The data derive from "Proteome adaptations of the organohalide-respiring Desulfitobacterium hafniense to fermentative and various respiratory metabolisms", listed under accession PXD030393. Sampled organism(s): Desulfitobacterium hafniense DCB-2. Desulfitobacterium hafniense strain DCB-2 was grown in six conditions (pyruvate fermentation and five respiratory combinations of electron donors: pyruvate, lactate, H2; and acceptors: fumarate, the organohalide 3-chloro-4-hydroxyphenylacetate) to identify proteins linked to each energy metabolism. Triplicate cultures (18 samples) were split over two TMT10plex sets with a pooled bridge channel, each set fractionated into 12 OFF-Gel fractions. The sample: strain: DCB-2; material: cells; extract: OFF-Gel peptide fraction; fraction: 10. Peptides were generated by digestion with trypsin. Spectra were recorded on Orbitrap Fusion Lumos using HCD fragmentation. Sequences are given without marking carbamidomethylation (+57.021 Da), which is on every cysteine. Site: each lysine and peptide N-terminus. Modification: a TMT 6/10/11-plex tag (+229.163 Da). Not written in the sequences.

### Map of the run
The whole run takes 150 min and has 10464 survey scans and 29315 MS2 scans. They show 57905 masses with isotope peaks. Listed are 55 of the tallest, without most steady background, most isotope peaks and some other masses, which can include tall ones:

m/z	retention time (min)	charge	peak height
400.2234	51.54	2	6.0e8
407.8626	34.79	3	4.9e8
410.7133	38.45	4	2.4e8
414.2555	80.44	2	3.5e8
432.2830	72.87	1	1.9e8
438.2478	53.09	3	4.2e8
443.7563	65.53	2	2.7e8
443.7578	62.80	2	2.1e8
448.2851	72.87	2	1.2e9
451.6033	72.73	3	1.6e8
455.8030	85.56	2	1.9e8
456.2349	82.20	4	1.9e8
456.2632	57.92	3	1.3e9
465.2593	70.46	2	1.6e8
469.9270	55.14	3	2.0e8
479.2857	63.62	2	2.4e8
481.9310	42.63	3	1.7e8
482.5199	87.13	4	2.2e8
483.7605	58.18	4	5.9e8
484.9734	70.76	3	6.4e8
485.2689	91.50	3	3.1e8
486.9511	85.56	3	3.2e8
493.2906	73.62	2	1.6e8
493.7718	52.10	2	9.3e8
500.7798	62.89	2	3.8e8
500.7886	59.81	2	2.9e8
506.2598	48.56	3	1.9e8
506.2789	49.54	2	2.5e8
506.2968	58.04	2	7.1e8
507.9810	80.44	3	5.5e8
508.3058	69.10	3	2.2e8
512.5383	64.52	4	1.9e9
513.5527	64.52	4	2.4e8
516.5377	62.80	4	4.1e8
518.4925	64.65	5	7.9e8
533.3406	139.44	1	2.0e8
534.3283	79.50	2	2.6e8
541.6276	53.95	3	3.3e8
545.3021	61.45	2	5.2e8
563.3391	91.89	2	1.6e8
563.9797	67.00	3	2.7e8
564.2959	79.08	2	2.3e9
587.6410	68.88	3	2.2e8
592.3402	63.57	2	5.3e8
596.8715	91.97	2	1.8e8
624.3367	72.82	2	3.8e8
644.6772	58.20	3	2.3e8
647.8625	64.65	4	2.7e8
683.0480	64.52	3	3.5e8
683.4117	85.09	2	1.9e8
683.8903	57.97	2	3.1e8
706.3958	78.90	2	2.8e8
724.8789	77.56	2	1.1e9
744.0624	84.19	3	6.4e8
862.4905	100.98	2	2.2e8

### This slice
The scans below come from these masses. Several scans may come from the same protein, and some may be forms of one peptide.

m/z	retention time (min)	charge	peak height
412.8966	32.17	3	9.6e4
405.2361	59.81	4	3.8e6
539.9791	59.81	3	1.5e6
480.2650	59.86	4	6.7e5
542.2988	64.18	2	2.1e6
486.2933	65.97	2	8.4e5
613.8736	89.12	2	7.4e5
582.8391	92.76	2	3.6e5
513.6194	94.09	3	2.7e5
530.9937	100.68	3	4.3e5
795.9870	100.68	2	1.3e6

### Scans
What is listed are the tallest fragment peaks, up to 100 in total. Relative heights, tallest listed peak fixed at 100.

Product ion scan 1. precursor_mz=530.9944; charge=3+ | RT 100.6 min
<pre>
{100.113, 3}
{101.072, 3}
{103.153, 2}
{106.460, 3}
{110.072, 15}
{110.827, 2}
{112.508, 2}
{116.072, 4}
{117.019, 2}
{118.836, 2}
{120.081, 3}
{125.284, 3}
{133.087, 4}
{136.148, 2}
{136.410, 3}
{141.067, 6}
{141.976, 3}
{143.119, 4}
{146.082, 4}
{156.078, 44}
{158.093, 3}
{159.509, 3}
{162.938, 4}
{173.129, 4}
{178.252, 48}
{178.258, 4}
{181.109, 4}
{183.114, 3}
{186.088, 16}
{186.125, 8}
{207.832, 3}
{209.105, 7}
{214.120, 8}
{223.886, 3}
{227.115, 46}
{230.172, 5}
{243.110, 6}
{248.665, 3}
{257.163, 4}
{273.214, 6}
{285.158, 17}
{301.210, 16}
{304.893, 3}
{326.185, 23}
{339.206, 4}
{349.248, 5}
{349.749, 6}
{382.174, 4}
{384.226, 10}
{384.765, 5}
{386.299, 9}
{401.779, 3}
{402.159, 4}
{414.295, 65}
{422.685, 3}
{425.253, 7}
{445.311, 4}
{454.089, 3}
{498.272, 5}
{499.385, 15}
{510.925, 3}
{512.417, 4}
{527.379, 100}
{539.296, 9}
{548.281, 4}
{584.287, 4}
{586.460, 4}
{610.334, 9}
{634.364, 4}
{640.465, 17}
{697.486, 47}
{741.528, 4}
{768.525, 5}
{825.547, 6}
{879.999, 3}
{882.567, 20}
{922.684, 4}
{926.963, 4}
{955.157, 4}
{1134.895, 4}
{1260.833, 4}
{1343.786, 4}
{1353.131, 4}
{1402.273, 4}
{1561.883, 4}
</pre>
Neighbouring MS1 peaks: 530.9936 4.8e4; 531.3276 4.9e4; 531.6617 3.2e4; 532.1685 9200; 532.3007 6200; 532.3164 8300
Best hit: ALIIGAGGVANVVAH (confidence 99%)
Source protein: Saccharopine dehydrogenase (Dhaf_1555, B8FP80)
Labelled peaks: 527.379 b3 | 414.295 b2 | 697.486 b5 | 227.115 y2 | 156.078 y1 | 326.185 y3 | 882.567 b8 | 285.158 VAN internal | 640.465 b4 | 186.088 AN internal | 301.210 b1 | 499.385 a3 | 110.072 Imm-H | 384.226 VANV internal | 610.334 y6 | 539.296 y5 | 386.299 a2 | 214.120 NV internal | 186.125 NV-CO internal | 209.105 y2-H2O | 425.253 y4 | 825.547 b7 | 243.110 GAGG internal | 273.214 a1 | 230.172 intact tag | 768.525 b6 | 158.093 AN-CO internal

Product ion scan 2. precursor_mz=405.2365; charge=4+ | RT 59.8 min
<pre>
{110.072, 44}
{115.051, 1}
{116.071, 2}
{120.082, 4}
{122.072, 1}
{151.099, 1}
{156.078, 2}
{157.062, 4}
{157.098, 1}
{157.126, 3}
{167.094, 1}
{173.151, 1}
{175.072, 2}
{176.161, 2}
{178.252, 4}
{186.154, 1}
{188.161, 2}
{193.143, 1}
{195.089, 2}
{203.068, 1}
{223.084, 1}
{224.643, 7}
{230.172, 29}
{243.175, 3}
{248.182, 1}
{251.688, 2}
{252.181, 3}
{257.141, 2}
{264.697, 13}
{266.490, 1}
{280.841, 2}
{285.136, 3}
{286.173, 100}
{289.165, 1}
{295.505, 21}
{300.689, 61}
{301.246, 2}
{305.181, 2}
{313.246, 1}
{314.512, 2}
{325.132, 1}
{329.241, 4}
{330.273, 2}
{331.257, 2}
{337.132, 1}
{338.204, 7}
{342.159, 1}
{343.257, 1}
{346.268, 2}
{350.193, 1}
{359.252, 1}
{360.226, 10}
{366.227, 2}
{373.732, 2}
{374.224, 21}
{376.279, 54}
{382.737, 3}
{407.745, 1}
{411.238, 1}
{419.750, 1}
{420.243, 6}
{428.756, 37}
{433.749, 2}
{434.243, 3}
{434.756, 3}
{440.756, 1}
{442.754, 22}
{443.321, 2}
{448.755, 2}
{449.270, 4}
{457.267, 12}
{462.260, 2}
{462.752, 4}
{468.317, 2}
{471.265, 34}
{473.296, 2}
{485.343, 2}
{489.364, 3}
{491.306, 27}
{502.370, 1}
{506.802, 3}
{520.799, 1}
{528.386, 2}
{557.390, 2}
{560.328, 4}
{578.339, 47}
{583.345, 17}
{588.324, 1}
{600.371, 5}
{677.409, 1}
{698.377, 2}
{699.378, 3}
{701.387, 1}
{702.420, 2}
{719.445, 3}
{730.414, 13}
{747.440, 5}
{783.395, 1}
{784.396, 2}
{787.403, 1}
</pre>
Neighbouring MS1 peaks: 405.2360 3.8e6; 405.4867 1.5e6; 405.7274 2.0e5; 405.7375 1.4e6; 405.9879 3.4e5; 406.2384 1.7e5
Best hit: VRDFHGVSDK (confidence 99%)
Source protein: Large ribosomal subunit protein uL5 (rplE, B8G1X8)
Labelled peaks: 300.689 b3 2+ | 376.279 y1 | 578.339 y3 | 110.072 Imm-H | 471.265 b6 2+ | 230.172 intact tag | 491.306 y2 | 442.754 b5 2+ | 374.224 b4 2+ | 295.505 b5 3+ | 583.345 b3-NH3 | 730.414 b4-NH3 | 600.371 b3 | 747.440 b4 | 462.752 b6-NH3 2+ | 329.241 b1 | 120.082 Imm-F | 560.328 y3-H2O | 243.175 b2 2+ | 285.136 FH internal | 719.445 a4 | 434.243 b5-NH3 2+ | 314.512 b6 3+ | 175.072 SD-CO internal | 257.141 FH-CO internal | 301.246 a1 | 433.749 b5-H2O 2+ | 462.260 b6-H2O 2+ | 195.089 HG internal | 485.343 b2 | 473.296 y2-H2O | 468.317 b2-NH3 | 203.068 SD internal | 359.252 y1-NH3 | 677.409 y4 | 520.799 b7 2+ | 342.159 FHG internal | 157.098 GV internal | 167.094 HG-CO internal

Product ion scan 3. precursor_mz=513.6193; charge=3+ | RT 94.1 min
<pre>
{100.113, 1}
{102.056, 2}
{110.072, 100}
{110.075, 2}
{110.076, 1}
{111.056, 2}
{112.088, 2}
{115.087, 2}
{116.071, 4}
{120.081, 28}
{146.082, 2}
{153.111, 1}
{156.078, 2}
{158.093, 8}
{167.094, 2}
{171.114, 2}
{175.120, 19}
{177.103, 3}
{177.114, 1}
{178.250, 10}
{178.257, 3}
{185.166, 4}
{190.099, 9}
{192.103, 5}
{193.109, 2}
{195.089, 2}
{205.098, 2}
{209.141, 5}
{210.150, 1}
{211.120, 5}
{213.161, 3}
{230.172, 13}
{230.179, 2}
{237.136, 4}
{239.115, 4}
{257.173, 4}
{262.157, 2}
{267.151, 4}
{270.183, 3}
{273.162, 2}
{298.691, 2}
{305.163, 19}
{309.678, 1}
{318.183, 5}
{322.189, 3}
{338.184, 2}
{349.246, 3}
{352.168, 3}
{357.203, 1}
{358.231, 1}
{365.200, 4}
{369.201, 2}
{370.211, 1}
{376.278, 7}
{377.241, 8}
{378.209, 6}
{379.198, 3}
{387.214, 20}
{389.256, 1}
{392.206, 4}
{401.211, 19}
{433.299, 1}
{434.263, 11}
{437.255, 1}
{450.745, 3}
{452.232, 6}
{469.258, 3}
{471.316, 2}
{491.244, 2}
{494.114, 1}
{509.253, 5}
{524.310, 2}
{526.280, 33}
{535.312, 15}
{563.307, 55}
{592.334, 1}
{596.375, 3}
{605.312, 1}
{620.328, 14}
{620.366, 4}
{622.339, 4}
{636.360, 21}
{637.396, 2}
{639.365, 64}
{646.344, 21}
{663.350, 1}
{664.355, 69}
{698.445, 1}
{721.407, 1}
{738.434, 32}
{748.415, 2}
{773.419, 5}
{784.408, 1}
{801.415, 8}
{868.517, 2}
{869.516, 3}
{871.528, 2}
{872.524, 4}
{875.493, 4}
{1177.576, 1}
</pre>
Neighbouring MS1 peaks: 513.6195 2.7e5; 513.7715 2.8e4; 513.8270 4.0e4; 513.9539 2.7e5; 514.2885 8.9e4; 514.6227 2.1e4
Best hit: FGETHVIGFFR (confidence 99%)
Source protein: Nudix hydrolase domain-containing protein (Dhaf_3823, B8FRS9)
Labelled peaks: 110.072 Imm-H | 664.355 b4 | 639.365 y5 | 563.307 b3 | 526.280 y4 | 738.434 y6 | 120.081 Imm-F | 636.360 a4 | 646.344 b4-H2O | 401.211 b5 2+ | 305.163 y2-NH3 | 175.120 y1 | 535.312 a3 | 230.172 intact tag | 434.263 b2 | 377.241 b1 | 801.415 b5 | 158.093 y1-NH3 | 452.232 y3-NH3 | 209.141 HV-CO internal | 773.419 a5 | 509.253 y4-NH3 | 211.120 TH-CO internal | 318.183 IGF internal | 185.166 VI-CO internal | 875.493 y7 | 239.115 TH internal | 622.339 y5-NH3 | 237.136 HV internal | 392.206 b5-H2O 2+ | 270.183 VIG internal | 322.189 y2 | 469.258 y3 | 177.103 GF-CO internal | 352.168 GFF internal | 213.161 VI internal | 349.246 a1 | 450.745 b6 2+ | 338.184 THV internal | 171.114 IG internal | 112.088 Imm-R-NH3 | 205.098 GF internal | 102.056 Imm-E | 369.201 y9 3+ | 721.407 y6-NH3

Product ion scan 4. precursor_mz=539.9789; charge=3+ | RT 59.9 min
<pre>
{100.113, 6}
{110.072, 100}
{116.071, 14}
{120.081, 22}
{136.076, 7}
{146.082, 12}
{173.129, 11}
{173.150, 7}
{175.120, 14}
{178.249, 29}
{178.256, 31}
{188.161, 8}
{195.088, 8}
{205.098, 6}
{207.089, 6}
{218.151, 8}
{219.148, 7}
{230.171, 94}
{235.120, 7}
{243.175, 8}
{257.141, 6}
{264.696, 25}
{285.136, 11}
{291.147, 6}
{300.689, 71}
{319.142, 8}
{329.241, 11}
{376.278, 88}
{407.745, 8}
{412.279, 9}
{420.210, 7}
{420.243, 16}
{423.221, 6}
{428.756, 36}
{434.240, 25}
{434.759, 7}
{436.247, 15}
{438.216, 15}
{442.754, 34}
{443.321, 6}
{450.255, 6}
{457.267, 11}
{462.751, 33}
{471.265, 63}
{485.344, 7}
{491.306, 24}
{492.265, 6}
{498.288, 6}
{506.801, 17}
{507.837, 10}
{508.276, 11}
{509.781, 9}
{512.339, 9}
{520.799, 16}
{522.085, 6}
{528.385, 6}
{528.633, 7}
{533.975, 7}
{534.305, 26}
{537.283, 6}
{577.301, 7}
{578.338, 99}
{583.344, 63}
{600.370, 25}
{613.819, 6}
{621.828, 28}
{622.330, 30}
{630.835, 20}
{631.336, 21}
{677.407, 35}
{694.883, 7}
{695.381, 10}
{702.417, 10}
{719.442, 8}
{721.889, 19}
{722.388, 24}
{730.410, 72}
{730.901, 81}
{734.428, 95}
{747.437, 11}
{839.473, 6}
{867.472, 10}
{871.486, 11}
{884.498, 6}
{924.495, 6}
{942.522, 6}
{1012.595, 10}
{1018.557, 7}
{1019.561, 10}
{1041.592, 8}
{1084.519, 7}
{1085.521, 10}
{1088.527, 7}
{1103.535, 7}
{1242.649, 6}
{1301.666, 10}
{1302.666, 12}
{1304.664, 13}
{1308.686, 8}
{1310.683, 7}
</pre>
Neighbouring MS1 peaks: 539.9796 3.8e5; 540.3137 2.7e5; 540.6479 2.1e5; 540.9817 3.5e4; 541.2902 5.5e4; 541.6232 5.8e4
Same neutral mass as scan 2, in a different charge state and at about the same time. The peaks in common include that scan's b4, b5 2+, b6 2+, b7 2+, y1, y2, y3 and y4.
Best hit: VRDFHGVSDK (confidence 99%)
Source protein: Large ribosomal subunit protein uL5 (rplE, B8G1X8)
Labelled peaks: 110.072 Imm-H | 578.338 y3 | 734.428 y5 | 230.171 intact tag | 376.278 y1 | 730.410 b4-NH3 | 300.689 b3 2+ | 471.265 b6 2+ | 583.344 b3-NH3 | 677.407 y4 | 442.754 b5 2+ | 462.751 b6-NH3 2+ | 622.330 b9 2+ 13C | 621.828 b9 2+ | 534.305 parent-NH3 3+ | 434.240 b5-NH3 2+ | 600.370 b3 | 491.306 y2 | 120.081 Imm-F | 520.799 b7 2+ | 436.247 y6 2+ | 329.241 b1 | 285.136 FH internal | 871.486 y6 | 747.437 b4 | 867.472 b5-NH3 | 509.781 y7 2+ | 719.442 a4 | 243.175 b2 2+ | 195.088 HG internal | 533.975 parent-H2O 3+ | 1018.557 y7 | 485.344 b2 | 1242.649 b9 | 924.495 b6-NH3 | 257.141 FH-CO internal | 884.498 b5

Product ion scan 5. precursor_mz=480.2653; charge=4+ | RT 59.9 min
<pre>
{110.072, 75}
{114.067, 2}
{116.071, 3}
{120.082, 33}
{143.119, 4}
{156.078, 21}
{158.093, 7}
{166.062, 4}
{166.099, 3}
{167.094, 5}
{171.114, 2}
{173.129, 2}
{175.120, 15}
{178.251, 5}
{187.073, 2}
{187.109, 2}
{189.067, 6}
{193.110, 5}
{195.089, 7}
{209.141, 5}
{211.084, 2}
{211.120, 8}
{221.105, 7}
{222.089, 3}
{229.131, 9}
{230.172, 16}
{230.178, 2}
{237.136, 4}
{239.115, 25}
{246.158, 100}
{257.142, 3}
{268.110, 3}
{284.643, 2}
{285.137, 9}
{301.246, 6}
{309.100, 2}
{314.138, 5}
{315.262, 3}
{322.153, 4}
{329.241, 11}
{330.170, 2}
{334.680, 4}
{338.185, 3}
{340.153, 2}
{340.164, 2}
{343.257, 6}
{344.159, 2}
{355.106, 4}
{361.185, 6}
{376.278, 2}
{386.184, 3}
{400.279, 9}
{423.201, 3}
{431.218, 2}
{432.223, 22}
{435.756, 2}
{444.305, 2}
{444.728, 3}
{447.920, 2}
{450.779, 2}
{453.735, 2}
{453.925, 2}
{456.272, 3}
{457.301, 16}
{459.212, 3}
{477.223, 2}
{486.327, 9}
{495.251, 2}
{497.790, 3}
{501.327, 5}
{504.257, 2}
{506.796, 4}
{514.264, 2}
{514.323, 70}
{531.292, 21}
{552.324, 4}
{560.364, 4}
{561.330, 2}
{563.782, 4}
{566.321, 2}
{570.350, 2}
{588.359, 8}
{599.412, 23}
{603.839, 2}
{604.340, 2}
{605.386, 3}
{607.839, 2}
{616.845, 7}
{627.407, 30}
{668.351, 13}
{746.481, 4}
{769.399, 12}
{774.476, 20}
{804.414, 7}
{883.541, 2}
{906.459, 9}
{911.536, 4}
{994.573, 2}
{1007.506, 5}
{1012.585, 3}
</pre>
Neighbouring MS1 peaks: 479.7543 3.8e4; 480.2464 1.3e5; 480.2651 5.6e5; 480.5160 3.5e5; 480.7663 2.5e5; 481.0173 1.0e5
Best hit: VAGGIFHTHTHVADAR (confidence 99%)
Source protein: Cobalt-precorrin-5B C(1)-methyltransferase (cbiD, Q24Q31)
Labelled peaks: 246.158 y2 | 110.072 Imm-H | 514.323 b4 | 120.082 Imm-F | 627.407 b5 | 239.115 HT internal | 599.412 a5 | 432.223 y4 | 531.292 y5 | 774.476 b6 | 457.301 b3 | 230.172 intact tag | 175.120 y1 | 668.351 y6 | 769.399 y7 | 329.241 b1 | 906.459 y8 | 486.327 a4 | 400.279 b2 | 229.131 y2-NH3 | 285.137 FH internal | 211.120 HT-CO internal | 616.845 b10-H2O 2+ | 158.093 y1-NH3 | 221.105 HT-H2O internal | 301.246 a1 | 361.185 y3 | 1007.506 y9 | 209.141 HV-CO internal | 563.782 y10-H2O 2+ | 746.481 a6 | 911.536 b7 | 506.796 b8 2+ | 334.680 y6 2+ | 322.153 THT-H2O internal | 143.119 GI-CO internal | 237.136 HV internal | 257.142 y7 3+ | 497.790 b8-H2O 2+ | 423.201 HVAD internal | 386.184 FHT internal | 1012.585 b8 | 338.185 THV internal | 456.272 b7 2+ | 444.728 y8-H2O 2+ | 171.114 GI internal | 495.251 y9-H2O 2+ | 504.257 y9 2+ | 340.164 THT internal | 477.223 HTHT internal | 431.218 y11 3+ | 344.159 y3-NH3 | 566.321 b9-H2O 2+ | 883.541 a7 | 187.073 AD internal | 453.735 y8 2+ | 994.573 b8-H2O | 514.264 y5-NH3

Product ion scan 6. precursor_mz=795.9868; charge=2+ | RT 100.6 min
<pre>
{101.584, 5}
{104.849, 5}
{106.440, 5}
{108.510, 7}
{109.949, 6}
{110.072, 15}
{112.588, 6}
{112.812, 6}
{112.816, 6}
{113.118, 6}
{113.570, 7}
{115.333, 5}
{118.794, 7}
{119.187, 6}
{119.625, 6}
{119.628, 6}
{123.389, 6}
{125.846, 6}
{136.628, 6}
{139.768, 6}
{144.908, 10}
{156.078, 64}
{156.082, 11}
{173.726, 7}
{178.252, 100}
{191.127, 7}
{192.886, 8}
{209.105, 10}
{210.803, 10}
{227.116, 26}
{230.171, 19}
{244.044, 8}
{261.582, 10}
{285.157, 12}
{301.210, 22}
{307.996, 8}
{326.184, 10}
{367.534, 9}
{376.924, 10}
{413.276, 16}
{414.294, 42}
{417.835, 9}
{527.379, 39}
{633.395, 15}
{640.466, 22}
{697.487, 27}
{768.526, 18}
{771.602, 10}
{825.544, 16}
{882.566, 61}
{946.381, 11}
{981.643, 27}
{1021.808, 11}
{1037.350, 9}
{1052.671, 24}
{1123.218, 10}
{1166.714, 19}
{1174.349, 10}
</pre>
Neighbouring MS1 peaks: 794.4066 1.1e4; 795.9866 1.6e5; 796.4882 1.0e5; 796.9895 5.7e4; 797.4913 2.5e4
The same neutral mass as scan 1, at another charge and at about the same time. Recurring here: scan 1's b4, b5, b6, b7, b8, y1, y2 and y3.
Best hit: ALIIGAGGVANVVAH (confidence 99%)
Source protein: Saccharopine dehydrogenase (Dhaf_1555, B8FP80)
Labelled peaks: 156.078 y1 | 882.566 b8 | 414.294 b2 | 527.379 b3 | 697.487 b5 | 981.643 b9 | 227.116 y2 | 1052.671 b10 | 640.466 b4 | 301.210 b1 | 1166.714 b11 | 230.171 intact tag | 768.526 b6 | 825.544 b7 | 110.072 Imm-H | 285.157 VAN internal | 326.184 y3 | 209.105 y2-H2O

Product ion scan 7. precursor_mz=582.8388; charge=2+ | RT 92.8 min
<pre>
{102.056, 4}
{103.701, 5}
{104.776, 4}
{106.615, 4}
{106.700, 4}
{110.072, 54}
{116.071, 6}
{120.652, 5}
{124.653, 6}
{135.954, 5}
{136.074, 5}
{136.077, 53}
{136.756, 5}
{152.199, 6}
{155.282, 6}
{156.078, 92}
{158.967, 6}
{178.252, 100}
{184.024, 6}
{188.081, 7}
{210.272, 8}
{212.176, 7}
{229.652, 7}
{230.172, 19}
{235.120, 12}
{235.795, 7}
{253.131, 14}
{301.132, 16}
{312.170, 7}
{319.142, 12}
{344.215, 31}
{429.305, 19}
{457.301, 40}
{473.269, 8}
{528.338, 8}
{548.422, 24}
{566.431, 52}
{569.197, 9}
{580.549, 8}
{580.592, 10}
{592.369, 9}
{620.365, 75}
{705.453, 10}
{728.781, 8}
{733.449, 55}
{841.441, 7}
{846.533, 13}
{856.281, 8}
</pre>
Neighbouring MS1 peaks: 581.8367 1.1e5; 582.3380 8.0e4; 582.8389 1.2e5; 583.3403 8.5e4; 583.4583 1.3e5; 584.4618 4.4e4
Best hit: NIYLLYH (confidence 99%)
Source protein: Saccharopine dehydrogenase (Dhaf_1555, B8FP80)
Labelled peaks: 156.078 y1 | 620.365 b3 | 733.449 b4 | 110.072 Imm-H | 136.077 Imm-Y | 457.301 b2 | 344.215 b1 | 429.305 a2 | 230.172 intact tag | 301.132 y2-H2O | 846.533 b5 | 319.142 y2 | 705.453 a4 | 592.369 a3

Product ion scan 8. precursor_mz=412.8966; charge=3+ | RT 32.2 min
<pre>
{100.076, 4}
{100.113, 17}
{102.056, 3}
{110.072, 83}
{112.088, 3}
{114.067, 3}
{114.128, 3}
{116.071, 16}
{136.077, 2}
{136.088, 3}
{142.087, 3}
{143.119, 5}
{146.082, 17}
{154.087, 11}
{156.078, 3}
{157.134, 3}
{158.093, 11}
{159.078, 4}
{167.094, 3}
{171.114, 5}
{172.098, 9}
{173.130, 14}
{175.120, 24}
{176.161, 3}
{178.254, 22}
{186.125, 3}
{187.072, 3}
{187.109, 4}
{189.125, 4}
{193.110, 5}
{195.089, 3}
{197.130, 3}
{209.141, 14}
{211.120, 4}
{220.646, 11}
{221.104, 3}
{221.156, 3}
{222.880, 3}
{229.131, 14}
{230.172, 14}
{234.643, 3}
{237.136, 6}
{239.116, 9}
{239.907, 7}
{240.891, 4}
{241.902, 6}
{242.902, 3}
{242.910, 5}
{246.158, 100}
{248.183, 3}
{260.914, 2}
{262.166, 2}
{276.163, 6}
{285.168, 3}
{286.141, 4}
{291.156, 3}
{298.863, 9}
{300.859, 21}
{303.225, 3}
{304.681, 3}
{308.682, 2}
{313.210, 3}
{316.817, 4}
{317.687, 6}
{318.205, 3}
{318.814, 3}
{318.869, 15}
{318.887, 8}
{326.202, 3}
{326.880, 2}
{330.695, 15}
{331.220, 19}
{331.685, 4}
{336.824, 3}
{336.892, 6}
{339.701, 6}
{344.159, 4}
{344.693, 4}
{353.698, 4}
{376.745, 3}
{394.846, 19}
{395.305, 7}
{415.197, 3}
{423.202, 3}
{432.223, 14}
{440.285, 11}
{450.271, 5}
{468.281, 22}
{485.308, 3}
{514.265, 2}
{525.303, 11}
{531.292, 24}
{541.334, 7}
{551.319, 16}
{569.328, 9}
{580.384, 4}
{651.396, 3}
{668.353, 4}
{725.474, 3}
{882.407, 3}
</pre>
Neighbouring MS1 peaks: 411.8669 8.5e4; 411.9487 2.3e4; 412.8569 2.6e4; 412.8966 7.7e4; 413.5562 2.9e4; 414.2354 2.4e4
Relative to scan 5, the neutral mass is about 681.36 Da lighter. Recurring here: that scan's y1, y2, y4, y5 and y6. Shifted by that mass: scan 5's b8 to 331.220 (b1 here).
Best hit: THTHVADAR (confidence 99%)
Source protein: Cobalt-precorrin-5B C(1)-methyltransferase (cbiD, Q24Q31)
Labelled peaks: 246.158 y2 | 110.072 Imm-H | 175.120 y1 | 531.292 y5 | 468.281 b2 | 331.220 b1 | 551.319 b3-H2O | 230.172 intact tag | 432.223 y4 | 209.141 HV-CO internal | 229.131 y2-NH3 | 440.285 a2 | 158.093 y1-NH3 | 569.328 b3 | 239.116 HT internal | 541.334 a3 | 237.136 HV internal | 276.163 b3-H2O 2+ | 143.119 VA-CO internal | 450.271 b2-H2O | 171.114 VA internal | 286.141 VAD internal | 344.693 b4-H2O 2+ | 211.120 HT-CO internal | 344.159 y3-NH3 | 353.698 b4 2+ | 159.078 AD-CO internal | 668.353 y6 | 234.643 b2 2+ | 187.072 AD internal | 112.088 Imm-R-NH3 | 285.168 b3 2+ | 303.225 a1 | 423.202 HVAD internal | 415.197 y4-NH3 | 221.104 HT-H2O internal | 514.265 y5-NH3

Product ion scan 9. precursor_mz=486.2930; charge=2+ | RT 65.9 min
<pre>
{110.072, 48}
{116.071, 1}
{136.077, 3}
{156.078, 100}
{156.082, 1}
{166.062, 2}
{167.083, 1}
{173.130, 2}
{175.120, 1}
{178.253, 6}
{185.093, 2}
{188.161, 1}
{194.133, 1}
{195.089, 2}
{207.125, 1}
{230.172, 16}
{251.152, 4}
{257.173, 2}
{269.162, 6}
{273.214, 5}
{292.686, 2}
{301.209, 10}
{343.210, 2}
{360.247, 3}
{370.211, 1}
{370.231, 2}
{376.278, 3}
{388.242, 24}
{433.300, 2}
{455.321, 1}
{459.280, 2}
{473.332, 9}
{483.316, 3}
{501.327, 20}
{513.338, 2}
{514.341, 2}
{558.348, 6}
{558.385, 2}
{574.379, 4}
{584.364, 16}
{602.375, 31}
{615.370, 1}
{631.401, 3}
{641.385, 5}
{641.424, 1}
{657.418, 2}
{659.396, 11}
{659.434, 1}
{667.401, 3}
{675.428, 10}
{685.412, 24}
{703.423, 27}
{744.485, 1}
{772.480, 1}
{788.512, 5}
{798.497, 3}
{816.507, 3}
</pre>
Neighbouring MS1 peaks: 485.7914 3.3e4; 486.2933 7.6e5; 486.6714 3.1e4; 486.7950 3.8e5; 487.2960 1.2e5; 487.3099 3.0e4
Best hit: ASITTLH (confidence 99%)
Source protein: ATP-dependent helicase/nuclease subunit A (addA, B8FXD7)
Labelled peaks: 156.078 y1 | 110.072 Imm-H | 602.375 b4 | 703.423 b5 | 388.242 b2 | 685.412 b5-H2O | 501.327 b3 | 584.364 b4-H2O | 230.172 intact tag | 675.428 a5 | 301.209 b1 | 473.332 a3 | 269.162 y2 | 788.512 a6 | 273.214 a1 | 251.152 y2-H2O | 574.379 a4 | 798.497 b6-H2O | 816.507 b6 | 483.316 b3-H2O | 360.247 a2 | 370.231 b2-H2O | 370.211 y3

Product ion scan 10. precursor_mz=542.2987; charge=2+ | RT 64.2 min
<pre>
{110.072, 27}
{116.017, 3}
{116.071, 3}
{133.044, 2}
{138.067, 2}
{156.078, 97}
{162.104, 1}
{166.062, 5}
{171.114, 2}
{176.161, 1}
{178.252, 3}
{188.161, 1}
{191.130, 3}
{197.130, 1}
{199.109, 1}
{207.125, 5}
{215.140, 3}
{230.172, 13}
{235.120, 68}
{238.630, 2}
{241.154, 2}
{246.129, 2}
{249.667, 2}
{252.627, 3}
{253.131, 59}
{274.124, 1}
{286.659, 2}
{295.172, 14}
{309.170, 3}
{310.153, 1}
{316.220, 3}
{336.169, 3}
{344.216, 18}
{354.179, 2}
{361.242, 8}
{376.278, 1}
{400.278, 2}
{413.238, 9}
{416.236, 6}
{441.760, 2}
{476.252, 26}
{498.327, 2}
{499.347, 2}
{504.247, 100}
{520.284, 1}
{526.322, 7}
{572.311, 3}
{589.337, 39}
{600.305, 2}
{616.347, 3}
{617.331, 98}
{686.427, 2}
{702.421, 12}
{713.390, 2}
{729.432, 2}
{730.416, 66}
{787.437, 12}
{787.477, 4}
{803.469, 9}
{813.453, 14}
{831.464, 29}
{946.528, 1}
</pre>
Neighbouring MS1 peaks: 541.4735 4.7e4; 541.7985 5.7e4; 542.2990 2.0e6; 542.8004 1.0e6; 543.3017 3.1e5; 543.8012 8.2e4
Best hit: NCIITPH (confidence 99%)
Source protein: D-isomer specific 2-hydroxyacid dehydrogenase NAD-binding (Dhaf_2079, B8FRX8)
Labelled peaks: 504.247 b2 | 617.331 b3 | 156.078 y1 | 235.120 y2-H2O | 730.416 b4 | 253.131 y2 | 589.337 a3 | 831.464 b5 | 110.072 Imm-H | 476.252 a2 | 344.216 b1 | 813.453 b5-H2O | 230.172 intact tag | 702.421 a4 | 803.469 a5 | 316.220 a1 | 336.169 y3-H2O | 215.140 IT internal | 600.305 b3-NH3 | 354.179 y3 | 246.129 CI-CO internal | 171.114 TP-CO internal | 133.044 Imm-C(cam) | 713.390 b4-NH3 | 138.067 y1-H2O | 274.124 CI internal | 199.109 TP internal | 197.130 IT-H2O internal

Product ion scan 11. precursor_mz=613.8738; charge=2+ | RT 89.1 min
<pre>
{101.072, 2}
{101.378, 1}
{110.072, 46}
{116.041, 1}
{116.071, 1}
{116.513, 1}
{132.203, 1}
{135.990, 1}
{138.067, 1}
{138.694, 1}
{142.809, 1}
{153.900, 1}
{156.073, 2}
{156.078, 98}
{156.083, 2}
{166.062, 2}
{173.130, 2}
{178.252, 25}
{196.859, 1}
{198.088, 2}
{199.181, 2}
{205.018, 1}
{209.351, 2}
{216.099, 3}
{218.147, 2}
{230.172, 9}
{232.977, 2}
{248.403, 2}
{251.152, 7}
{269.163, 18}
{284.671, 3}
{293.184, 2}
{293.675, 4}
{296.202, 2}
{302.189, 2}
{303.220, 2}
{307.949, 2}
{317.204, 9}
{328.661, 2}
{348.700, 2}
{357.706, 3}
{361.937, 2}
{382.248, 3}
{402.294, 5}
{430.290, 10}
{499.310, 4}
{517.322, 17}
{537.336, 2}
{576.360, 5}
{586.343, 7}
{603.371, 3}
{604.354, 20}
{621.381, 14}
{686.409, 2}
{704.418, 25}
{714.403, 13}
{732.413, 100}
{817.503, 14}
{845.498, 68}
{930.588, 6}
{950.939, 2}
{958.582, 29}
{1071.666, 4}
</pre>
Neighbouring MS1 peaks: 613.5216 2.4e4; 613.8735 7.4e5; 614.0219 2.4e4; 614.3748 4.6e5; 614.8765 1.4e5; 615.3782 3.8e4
Best hit: SLSSQLLLH (confidence 99%)
Source protein: ATP-dependent helicase/nuclease subunit A (addA, B8FXD7)
Labelled peaks: 732.413 b5 | 156.078 y1 | 845.498 b6 | 110.072 Imm-H | 958.582 b7 | 704.418 a5 | 604.354 b4 | 269.163 y2 | 517.322 b3 | 817.503 a6 | 714.403 b5-H2O | 430.290 b2 | 317.204 b1 | 230.172 intact tag | 586.343 b4-H2O | 251.152 y2-H2O | 930.588 a7 | 576.360 a4 | 402.294 a2 | 1071.666 b8 | 499.310 b3-H2O | 382.248 y3 | 216.099 SQ internal | 198.088 SQ-H2O internal | 101.072 Imm-Q | 138.067 y1-H2O

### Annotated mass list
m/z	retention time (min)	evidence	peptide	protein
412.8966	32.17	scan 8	THTHVADAR	cbiD
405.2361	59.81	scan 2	VRDFHGVSDK	rplE
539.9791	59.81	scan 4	VRDFHGVSDK	rplE
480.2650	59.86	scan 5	VAGGIFHTHTHVADAR	cbiD
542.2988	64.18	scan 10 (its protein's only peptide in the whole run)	NCIITPH	D-isomer specific 2-hydroxyacid dehydrogenase NAD-binding (B8FRX8) (rests on one peptide)
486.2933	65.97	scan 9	ASITTLH	addA
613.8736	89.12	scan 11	SLSSQLLLH	addA
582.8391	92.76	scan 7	NIYLLYH	Saccharopine dehydrogenase (B8FP80)
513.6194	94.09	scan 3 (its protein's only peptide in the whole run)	FGETHVIGFFR	Nudix hydrolase domain-containing protein (B8FRS9) (rests on one peptide)
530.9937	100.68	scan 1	ALIIGAGGVANVVAH	Saccharopine dehydrogenase (B8FP80)
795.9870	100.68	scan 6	ALIIGAGGVANVVAH	Saccharopine dehydrogenase (B8FP80)

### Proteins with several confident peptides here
- Scans 1, 6 and 7: 2 peptides of Saccharopine dehydrogenase (Dhaf_1555, B8FP80). These scans cover residues 4-18 and 224-230 of its 401 residues.
- Scans 5 and 8: 2 peptides of Cobalt-precorrin-5B C(1)-methyltransferase (cbiD, Q24Q31). These scans cover residues 270-285 of its 387 residues.
- Scans 9 and 11: 2 peptides of ATP-dependent helicase/nuclease subunit A (addA, B8FXD7). These scans cover residues 101-107 and 905-913 of its 1392 residues.